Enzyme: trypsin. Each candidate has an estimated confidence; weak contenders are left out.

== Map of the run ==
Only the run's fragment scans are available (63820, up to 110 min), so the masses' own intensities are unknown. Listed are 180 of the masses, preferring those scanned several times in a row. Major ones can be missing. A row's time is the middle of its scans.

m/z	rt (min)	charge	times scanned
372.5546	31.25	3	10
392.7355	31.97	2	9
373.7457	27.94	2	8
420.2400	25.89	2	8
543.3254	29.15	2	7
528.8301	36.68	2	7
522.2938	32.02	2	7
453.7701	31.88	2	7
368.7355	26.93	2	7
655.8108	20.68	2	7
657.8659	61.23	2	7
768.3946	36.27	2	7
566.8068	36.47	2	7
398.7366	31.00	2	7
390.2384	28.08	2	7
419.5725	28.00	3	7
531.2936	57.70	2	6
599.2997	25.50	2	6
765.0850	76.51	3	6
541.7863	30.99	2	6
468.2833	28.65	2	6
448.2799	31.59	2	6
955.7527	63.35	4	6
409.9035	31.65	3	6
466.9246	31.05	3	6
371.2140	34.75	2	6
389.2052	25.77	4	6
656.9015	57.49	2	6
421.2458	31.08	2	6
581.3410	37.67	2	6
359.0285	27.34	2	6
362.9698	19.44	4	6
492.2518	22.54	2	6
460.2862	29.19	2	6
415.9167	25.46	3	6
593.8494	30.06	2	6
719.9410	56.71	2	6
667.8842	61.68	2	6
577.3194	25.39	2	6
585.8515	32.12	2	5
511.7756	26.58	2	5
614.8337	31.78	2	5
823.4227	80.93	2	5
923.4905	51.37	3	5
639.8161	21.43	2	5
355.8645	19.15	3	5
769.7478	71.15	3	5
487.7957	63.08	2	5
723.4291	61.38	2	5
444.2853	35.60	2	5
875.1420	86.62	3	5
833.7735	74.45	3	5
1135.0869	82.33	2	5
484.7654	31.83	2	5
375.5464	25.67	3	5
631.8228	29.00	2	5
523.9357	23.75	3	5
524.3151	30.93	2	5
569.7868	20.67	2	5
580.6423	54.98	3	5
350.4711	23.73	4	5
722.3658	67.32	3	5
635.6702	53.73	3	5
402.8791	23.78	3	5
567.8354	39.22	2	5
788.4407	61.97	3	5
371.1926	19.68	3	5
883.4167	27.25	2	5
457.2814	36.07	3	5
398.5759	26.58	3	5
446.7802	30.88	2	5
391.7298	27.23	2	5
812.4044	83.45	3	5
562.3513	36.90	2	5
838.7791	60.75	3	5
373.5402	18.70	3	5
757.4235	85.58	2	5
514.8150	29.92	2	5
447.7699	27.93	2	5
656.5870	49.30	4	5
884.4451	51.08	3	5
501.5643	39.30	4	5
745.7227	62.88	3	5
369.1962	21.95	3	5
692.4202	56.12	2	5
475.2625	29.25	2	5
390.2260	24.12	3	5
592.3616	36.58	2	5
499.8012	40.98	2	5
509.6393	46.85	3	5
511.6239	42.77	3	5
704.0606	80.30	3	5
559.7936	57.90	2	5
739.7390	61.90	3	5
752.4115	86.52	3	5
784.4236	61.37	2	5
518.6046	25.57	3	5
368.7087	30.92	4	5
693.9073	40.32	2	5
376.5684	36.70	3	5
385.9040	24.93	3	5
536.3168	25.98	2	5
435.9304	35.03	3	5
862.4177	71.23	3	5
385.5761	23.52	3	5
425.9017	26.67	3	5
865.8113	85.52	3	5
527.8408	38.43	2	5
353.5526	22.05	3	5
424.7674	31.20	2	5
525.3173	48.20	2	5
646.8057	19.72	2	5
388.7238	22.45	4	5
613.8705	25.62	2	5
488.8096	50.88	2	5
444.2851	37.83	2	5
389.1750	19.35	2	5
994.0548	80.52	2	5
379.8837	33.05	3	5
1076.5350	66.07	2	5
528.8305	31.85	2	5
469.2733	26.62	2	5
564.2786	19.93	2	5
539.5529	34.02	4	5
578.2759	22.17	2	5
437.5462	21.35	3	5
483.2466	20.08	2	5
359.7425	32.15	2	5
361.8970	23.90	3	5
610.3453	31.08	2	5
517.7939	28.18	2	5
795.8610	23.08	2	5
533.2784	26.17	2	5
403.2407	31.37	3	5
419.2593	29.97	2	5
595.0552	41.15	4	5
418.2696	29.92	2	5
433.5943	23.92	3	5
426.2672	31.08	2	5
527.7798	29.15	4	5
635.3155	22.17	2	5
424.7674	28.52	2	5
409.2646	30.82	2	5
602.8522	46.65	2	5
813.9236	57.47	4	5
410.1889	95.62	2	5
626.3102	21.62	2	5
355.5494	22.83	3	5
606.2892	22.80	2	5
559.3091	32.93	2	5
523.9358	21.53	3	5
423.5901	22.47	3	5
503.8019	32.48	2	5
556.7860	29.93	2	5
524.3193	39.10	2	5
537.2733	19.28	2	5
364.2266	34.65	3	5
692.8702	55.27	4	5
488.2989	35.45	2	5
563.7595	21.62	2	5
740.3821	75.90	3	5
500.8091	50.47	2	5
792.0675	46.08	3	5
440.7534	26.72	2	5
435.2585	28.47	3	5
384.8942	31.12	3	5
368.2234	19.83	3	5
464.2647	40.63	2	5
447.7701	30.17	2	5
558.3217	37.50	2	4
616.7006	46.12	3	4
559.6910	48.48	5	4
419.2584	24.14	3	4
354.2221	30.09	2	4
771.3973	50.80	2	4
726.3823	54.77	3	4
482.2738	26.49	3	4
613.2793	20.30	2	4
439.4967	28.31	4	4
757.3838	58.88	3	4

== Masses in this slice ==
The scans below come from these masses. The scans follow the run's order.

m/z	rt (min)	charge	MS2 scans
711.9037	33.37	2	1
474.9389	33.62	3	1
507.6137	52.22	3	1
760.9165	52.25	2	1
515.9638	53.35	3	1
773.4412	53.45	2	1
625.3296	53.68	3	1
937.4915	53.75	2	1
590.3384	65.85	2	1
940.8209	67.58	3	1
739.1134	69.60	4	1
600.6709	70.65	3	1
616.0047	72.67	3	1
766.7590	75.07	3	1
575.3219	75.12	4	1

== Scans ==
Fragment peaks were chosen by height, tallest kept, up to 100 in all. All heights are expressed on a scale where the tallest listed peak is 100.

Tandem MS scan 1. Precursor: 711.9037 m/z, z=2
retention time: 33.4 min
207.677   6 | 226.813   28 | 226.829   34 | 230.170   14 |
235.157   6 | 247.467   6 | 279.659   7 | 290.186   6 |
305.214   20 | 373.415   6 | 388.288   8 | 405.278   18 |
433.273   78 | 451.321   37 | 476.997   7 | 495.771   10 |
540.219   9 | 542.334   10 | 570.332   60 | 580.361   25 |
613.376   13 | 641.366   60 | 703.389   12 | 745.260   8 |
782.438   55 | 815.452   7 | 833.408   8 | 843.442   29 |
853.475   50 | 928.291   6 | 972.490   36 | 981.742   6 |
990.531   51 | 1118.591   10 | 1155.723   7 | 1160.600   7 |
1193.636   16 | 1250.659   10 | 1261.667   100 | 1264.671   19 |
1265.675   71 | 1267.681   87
Putative peptide: (+304.21)-QHAAMEK(+304.21) 0.95
Assignments: 433.273: b1, 570.332: b2, 641.366: b3, 782.438: y4, 990.531: y6, 853.475: y5, 451.321: y1, 972.490: b6, 843.442: b5, 580.361: y2, 305.214: cleaved tag, 405.278: a1, 613.376: a3, 703.389: precursor-NH3++, 542.334: a2, 495.771: y6++, 815.452: a5

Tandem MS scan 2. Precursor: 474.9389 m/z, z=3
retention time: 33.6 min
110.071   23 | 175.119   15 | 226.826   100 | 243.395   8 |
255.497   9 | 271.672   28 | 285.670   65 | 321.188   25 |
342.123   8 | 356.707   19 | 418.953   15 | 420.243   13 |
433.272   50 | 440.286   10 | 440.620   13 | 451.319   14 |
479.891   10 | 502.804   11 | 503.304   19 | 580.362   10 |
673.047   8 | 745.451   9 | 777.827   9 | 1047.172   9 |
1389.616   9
The same neutral mass as scan 1, in a different charge state and at about the same time. The peaks in common include scan 1's b1, y1 and y2.
Putative peptide: (+304.21)-QHAAMEK(+304.21) 0.99
Assignments: 285.670: b2++, 433.272: b1, 321.188: b3++, 110.071: imm(H), 356.707: b4++, 451.319: y1, 580.362: y2

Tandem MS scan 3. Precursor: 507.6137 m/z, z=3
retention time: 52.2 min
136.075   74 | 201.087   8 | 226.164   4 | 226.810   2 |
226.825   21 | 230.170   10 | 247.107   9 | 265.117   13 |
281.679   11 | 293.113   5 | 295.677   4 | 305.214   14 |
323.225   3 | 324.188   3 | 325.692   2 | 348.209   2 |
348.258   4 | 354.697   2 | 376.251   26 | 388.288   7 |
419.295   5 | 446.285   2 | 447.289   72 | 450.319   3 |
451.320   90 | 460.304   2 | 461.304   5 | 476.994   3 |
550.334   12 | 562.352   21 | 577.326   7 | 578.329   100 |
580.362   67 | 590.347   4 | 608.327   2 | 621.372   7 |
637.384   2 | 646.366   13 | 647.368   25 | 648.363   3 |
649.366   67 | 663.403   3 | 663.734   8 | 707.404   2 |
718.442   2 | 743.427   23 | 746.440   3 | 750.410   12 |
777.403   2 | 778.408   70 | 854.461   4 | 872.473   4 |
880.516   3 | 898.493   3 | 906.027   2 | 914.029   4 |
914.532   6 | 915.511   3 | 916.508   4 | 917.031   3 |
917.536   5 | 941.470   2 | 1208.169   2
Putative peptide: (+304.21)-AAMAEYEK(+304.21) 0.99
Assignments: 578.329: b3, 451.320: y1, 136.075: imm(Y), 447.289: b2, 778.408: b5, 580.362: y2, 649.366: b4, 376.251: b1, 743.427: y3, 562.352: y2-H2O, 305.214: cleaved tag, 265.117: EY-CO internal, 550.334: a3, 750.410: a5, 281.679: y2-H2O++, 201.087: AE internal, 621.372: a4, 293.113: EY internal, 419.295: a2, 872.473: y4, 226.164: y1++, 854.461: y4-H2O, 348.258: a1, 941.470: b6

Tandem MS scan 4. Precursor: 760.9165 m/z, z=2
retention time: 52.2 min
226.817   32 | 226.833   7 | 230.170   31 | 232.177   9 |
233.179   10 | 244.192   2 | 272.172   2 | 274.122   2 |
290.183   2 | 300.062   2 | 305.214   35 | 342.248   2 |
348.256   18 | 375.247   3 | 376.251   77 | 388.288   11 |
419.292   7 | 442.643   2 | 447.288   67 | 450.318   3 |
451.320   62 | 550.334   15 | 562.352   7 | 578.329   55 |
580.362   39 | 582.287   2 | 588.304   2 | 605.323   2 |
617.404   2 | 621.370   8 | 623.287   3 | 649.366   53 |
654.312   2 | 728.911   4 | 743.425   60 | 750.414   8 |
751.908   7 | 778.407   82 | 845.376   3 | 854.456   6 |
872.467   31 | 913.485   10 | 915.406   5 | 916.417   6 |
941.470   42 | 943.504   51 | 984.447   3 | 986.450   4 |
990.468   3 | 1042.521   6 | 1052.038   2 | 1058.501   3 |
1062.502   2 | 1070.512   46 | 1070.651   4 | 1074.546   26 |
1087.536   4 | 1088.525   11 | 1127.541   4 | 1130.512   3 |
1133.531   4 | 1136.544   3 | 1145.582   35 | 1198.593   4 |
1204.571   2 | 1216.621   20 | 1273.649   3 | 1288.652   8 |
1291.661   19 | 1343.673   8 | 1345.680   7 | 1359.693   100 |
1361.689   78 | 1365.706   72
The same neutral mass as scan 3, in a different charge state and at about the same time. The peaks in common include that scan's b3, b4, b5, b6, y1, y2, y3 and y4.
Putative peptide: (+304.21)-AAMAEYEK(+304.21) 0.99
Assignments: 778.407: b5, 376.251: b1, 447.288: b2, 451.320: y1, 743.425: y3, 578.329: b3, 649.366: b4, 943.504: y5, 1070.512: b7, 941.470: b6, 580.362: y2, 1145.582: y7, 305.214: cleaved tag, 872.467: y4, 1074.546: y6, 348.256: a1, 550.334: a3, 750.414: a5, 621.370: a4, 751.908: precursor-H2O++, 562.352: y2-H2O, 419.292: a2, 1042.521: a7, 854.456: y4-H2O, 274.122: AMA internal

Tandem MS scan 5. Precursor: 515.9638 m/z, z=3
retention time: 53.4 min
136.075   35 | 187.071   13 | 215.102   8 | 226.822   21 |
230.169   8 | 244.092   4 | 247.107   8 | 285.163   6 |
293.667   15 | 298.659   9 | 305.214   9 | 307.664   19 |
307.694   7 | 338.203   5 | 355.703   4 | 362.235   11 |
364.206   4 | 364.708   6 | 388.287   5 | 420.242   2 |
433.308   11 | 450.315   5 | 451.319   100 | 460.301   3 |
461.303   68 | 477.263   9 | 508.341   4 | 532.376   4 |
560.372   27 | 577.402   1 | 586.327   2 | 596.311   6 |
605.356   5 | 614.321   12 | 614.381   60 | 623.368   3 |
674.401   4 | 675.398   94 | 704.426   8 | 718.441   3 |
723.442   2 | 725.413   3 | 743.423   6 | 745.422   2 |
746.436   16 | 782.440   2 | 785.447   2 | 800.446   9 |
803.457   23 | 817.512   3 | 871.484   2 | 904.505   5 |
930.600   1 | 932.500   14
Putative peptide: (+304.21)-GVVDAGEYK(+304.21) 0.99
Assignments: 451.319: y1, 675.398: b4, 461.303: b2, 614.381: y2, 136.075: imm(Y), 560.372: b3, 803.457: b6, 746.436: b5, 932.500: b7, 187.071: DA internal, 362.235: b1, 433.308: a2, 305.214: cleaved tag, 800.446: y4, 215.102: VD internal, 307.694: y2++, 743.423: y3, 904.505: a7, 244.092: DAG internal, 532.376: a3, 718.441: a5, 725.413: y3-H2O, 785.447: b6-H2O, 782.440: y4-H2O, 871.484: y5

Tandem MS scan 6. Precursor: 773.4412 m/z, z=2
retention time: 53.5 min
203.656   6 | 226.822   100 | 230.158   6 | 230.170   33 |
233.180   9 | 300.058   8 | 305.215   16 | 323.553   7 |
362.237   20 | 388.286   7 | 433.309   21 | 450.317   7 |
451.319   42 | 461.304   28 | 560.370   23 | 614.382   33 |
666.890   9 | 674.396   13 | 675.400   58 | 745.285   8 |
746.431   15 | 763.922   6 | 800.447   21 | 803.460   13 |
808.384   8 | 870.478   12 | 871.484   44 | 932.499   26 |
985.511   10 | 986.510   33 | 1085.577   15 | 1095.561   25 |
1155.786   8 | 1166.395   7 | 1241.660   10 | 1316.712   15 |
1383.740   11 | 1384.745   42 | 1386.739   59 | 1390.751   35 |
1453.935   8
The same neutral mass as scan 5, in a different charge state and at about the same time. Recurring here: that scan's b4, b5, b6, b7, y1, y2, y4 and y5.
Putative peptide: (+304.21)-GVVDAGEYK(+304.21) 0.99
Assignments: 675.400: b4, 871.484: y5, 451.319: y1, 986.510: y6, 614.382: y2, 461.304: b2, 932.499: b7, 1095.561: b8, 560.370: b3, 800.447: y4, 433.309: a2, 362.237: b1, 305.215: cleaved tag, 746.431: b5, 1085.577: y7, 803.460: b6

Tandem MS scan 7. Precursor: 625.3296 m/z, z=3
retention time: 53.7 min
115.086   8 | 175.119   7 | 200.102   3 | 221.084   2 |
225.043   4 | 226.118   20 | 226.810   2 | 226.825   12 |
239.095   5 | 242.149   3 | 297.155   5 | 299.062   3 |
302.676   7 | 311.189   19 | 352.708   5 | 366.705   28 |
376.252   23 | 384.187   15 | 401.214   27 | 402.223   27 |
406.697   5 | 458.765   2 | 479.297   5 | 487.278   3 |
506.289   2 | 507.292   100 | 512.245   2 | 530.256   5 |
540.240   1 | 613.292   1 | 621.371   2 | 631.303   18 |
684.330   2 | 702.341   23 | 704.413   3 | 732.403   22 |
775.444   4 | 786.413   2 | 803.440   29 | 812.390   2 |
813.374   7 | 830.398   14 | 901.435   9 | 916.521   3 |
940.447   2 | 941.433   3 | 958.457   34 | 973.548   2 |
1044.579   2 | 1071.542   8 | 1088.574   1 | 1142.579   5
Putative peptide: (+304.21)-AMPQALGAQATEPER 0.99
Assignments: 507.292: b2, 958.457: y9, 803.440: b5, 401.214: y3, 702.341: y6, 376.252: b1, 732.403: b4, 226.118: PQ internal, 631.303: y5, 384.187: y3-NH3, 830.398: y7, 901.435: y8, 1071.542: y10, 175.119: y1, 813.374: y7-NH3, 530.256: y4, 1142.579: y11, 297.155: PQA internal, 479.297: a2, 406.697: y7-H2O++, 775.444: a5, 941.433: y9-NH3, 704.413: a4, 200.102: QA internal, 242.149: ALG internal, 916.521: b6, 973.548: b7, 786.413: b5-NH3, 812.390: y7-H2O, 1044.579: b8, 684.330: y6-H2O, 512.245: y4-H2O, 940.447: y9-H2O, 613.292: y5-H2O

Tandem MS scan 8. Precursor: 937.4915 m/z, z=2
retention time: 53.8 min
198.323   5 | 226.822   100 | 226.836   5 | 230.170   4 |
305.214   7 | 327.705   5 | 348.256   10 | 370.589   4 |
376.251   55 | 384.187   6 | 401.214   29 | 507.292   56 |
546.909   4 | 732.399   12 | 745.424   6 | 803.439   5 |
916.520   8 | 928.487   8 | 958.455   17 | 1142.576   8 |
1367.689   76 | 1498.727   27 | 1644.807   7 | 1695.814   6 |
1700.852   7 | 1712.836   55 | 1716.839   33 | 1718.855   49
Same neutral mass as scan 7, in a different charge state and at about the same time. Recurring here: scan 7's b1, b2, b4, b5, b6, y3, y9 and y11.
Putative peptide: (+304.21)-AMPQALGAQATEPER 0.90
Assignments: 1367.689: y13, 507.292: b2, 376.251: b1, 401.214: y3, 1498.727: y14, 958.455: y9, 732.399: b4, 348.256: a1, 1142.576: y11, 928.487: precursor-H2O++, 916.520: b6, 305.214: cleaved tag, 384.187: y3-NH3, 803.439: b5

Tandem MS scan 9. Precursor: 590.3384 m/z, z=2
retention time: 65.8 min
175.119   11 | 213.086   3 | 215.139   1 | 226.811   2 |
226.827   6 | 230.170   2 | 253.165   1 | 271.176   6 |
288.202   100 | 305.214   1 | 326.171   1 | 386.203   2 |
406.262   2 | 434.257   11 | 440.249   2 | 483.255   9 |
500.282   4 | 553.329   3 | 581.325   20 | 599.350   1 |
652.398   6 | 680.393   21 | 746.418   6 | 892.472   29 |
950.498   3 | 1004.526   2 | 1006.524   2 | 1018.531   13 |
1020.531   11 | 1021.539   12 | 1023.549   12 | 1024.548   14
Putative peptide: (+304.21)-EFVPDLR 0.98
Assignments: 288.202: y2, 892.472: b5, 680.393: b3, 581.325: b2, 434.257: b1, 175.119: y1, 483.255: y4-NH3, 271.176: y2-NH3, 652.398: a3, 746.418: y6, 500.282: y4, 553.329: a2, 213.086: PD internal, 406.262: a1, 386.203: y3-NH3, 305.214: cleaved tag, 326.171: PDL internal, 599.350: y5

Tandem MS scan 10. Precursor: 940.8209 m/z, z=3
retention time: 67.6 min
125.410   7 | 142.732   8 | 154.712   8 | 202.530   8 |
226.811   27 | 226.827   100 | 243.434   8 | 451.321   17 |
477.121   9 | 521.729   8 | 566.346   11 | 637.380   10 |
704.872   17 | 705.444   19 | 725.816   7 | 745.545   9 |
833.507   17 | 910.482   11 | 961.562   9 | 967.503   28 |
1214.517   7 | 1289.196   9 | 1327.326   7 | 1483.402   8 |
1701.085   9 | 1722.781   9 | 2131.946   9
Putative peptide: (+304.21)-TVSIQQDFNATSSAVGGTDADK(+304.21) 0.90
Assignments: 967.503: y7, 705.444: b4, 451.321: y1, 833.507: b5, 910.482: y6, 566.346: y2, 637.380: y3, 961.562: b6

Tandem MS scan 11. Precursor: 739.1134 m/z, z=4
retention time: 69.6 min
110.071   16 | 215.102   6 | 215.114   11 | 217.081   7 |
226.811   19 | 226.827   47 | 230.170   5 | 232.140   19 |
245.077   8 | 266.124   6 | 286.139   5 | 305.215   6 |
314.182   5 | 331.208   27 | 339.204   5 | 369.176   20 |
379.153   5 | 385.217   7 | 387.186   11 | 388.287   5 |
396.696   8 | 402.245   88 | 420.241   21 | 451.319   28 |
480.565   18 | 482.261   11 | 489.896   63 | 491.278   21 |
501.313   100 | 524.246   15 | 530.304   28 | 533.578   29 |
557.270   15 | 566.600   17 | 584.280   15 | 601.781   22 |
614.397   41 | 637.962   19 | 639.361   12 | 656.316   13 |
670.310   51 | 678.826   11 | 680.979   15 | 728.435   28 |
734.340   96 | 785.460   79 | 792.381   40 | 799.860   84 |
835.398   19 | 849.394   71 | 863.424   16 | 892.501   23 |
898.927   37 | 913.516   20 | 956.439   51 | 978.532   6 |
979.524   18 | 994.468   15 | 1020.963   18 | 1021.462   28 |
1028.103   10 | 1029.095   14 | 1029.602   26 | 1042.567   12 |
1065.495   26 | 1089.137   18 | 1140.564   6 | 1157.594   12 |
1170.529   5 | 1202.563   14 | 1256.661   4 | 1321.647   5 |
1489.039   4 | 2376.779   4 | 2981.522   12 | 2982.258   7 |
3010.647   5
Putative peptide: (+304.21)-DAWDAMAHHQMVVDEQGNLVAVGR 0.99
Assignments: 501.313: y5, 734.340: b10++, 402.245: y4, 799.860: b11++, 785.460: y8, 849.394: b12++, 489.896: b10+++, 670.310: b9++, 956.439: b14++, 614.397: y6, 792.381: b4, 898.927: b13++, 533.578: b11+++, 728.435: y7, 1021.462: b15++ isotope, 331.208: y3, 1065.495: b7, 601.781: b8++, 420.241: b1, 491.278: b2, 913.516: y9, 232.140: y2, 637.962: b14+++, 1020.963: b15++, 566.600: b12+++, 110.071: imm(H), 863.424: b5, 994.468: b6, 680.979: b15+++, 1202.563: b8, 1157.594: y11, 1042.567: y10, 215.114: y2-NH3, 245.077: DE internal, 217.081: DE-CO internal, 385.217: y4-NH3, 266.124: HQ internal, 305.215: cleaved tag, 1140.564: y11-NH3, 215.102: VD internal, 1170.529: b18++, 314.182: y3-NH3, 1256.661: y12

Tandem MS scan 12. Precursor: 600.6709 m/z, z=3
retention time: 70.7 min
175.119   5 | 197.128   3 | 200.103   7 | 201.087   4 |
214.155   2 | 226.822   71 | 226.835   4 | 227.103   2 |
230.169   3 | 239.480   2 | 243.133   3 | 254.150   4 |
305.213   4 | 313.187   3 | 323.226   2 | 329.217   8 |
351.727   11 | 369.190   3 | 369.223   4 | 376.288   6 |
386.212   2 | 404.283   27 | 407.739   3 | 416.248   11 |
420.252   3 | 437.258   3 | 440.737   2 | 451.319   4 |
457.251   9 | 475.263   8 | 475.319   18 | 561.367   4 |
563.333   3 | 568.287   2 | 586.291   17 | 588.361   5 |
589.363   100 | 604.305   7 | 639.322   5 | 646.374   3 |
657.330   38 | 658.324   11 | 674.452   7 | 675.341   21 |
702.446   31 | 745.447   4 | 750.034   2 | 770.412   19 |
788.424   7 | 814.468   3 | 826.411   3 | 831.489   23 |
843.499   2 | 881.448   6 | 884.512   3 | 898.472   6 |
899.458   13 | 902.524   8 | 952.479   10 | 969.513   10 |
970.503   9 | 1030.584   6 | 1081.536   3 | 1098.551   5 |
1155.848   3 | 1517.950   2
Putative peptide: no confident match

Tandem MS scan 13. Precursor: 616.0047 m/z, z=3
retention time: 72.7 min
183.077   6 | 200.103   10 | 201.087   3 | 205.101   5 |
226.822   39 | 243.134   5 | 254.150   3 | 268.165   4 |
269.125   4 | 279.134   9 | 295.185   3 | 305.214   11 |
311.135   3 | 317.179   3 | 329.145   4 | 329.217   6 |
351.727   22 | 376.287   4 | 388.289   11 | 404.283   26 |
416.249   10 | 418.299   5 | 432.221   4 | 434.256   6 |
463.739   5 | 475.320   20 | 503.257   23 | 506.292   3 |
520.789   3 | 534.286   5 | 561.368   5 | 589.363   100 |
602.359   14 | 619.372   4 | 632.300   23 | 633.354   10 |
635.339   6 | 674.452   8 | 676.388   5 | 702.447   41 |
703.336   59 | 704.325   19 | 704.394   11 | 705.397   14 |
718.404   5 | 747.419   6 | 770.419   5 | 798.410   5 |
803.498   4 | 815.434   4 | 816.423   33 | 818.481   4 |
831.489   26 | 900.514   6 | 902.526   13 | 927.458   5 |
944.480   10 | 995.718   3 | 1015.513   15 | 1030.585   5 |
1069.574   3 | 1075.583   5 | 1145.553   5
Putative peptide: (+304.21)-VANLEAQLAEAQT(+27.99)R 0.85
Assignments: 589.363: b3, 703.336: y6, 702.447: b4, 816.423: y7, 404.283: b1, 831.489: b5, 503.257: y4, 632.300: y5, 475.320: b2, 1015.513: y9, 902.526: b6, 305.214: cleaved tag, 200.103: AQ internal, 944.480: y8, 674.452: a4, 183.077: EA-H2O internal, 1030.585: b7, 561.368: a3, 798.410: y7-H2O, 243.134: LE internal, 463.739: y8-H2O++, 927.458: y8-NH3, 432.221: y3, 329.145: EAQ internal, 803.498: a5, 376.287: a1, 311.135: EAQ-H2O internal, 201.087: EA internal

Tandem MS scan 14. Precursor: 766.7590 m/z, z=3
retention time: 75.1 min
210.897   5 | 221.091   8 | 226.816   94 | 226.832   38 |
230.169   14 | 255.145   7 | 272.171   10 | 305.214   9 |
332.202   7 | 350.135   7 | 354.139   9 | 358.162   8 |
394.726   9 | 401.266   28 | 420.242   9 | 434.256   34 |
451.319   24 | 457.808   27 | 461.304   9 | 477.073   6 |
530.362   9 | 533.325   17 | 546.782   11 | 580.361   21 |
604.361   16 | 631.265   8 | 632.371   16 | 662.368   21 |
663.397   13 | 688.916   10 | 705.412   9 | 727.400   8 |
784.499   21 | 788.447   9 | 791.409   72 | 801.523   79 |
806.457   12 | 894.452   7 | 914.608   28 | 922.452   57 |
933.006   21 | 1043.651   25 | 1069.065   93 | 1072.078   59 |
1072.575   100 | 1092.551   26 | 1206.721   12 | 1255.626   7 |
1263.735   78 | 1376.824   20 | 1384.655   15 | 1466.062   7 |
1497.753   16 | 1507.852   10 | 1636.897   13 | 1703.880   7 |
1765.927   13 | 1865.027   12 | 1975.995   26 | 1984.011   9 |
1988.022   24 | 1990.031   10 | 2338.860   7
Putative peptide: (+304.21)-EVEEMIGYEIPK(+304.21)PR 0.99
Assignments: 801.523: y4, 1263.735: y8, 791.409: b4, 922.452: b5, 434.256: b1, 914.608: y5, 401.266: y4++, 457.808: y5++, 1092.551: b7, 1043.651: y6, 662.368: b3, 933.006: y13++, 784.499: y4-NH3, 1376.824: y9, 533.325: b2, 632.371: y8++, 1497.753: b10, 1384.655: b9, 1636.897: y11, 1765.927: y12, 1206.721: y7, 1865.027: y13, 272.171: y2, 688.916: y9++, 1507.852: y10, 530.362: PK(+304.21) internal, 305.214: cleaved tag, 358.162: VEE internal, 221.091: GY internal, 1255.626: b8, 255.145: y2-NH3, 350.135: GYE internal, 894.452: a5

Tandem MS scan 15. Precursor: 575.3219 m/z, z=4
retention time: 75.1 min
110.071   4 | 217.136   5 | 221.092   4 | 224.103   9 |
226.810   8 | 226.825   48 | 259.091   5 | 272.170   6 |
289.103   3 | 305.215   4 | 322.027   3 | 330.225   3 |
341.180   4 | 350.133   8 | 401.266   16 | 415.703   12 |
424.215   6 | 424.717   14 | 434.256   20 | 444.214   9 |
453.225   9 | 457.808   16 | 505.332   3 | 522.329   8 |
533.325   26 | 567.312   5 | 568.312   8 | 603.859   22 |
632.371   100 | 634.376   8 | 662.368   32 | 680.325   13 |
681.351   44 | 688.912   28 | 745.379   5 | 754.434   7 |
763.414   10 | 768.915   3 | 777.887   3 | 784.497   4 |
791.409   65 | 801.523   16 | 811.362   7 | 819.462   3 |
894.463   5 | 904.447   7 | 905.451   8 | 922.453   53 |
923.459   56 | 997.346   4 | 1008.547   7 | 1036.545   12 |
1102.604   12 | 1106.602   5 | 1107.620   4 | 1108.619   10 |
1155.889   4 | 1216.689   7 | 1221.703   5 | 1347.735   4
Same neutral mass as scan 14, in a different charge state and at about the same time. The peaks in common include scan 14's b4, b5, y2, y4, y4++, y5++, y8++ and y9++.
Putative peptide: (+304.21)-EVEEMIGYEIPK(+304.21)PR 0.99
Assignments: 632.371: y8++, 791.409: b4, 923.459: b5 isotope, 922.453: b5, 662.368: b3, 688.912: y9++, 533.325: b2, 603.859: y7++, 434.256: b1, 801.523: y4, 401.266: y4++, 457.808: y5++, 763.414: a4, 350.133: GYE internal, 522.329: y6++, 634.376: a3, 754.434: y10++, 904.447: b5-H2O, 272.170: y2, 259.091: EE internal, 305.215: cleaved tag, 784.497: y4-NH3, 221.092: GY internal, 505.332: a2

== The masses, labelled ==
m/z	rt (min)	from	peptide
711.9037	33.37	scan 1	(+304.21)-QHAAMEK(+304.21)
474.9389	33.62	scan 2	(+304.21)-QHAAMEK(+304.21)
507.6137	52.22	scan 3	(+304.21)-AAMAEYEK(+304.21)
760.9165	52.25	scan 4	(+304.21)-AAMAEYEK(+304.21)
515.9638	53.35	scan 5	(+304.21)-GVVDAGEYK(+304.21)
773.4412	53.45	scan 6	(+304.21)-GVVDAGEYK(+304.21)
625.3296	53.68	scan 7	(+304.21)-AMPQALGAQATEPER
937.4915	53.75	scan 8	(+304.21)-AMPQALGAQATEPER
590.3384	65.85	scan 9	(+304.21)-EFVPDLR
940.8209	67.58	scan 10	(+304.21)-TVSIQQDFNATSSAVGGTDADK(+304.21)
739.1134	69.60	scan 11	(+304.21)-DAWDAMAHHQMVVDEQGNLVAVGR
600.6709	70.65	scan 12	not assigned
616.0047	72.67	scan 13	(+304.21)-VANLEAQLAEAQT(+27.99)R
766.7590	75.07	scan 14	(+304.21)-EVEEMIGYEIPK(+304.21)PR
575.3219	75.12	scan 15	(+304.21)-EVEEMIGYEIPK(+304.21)PR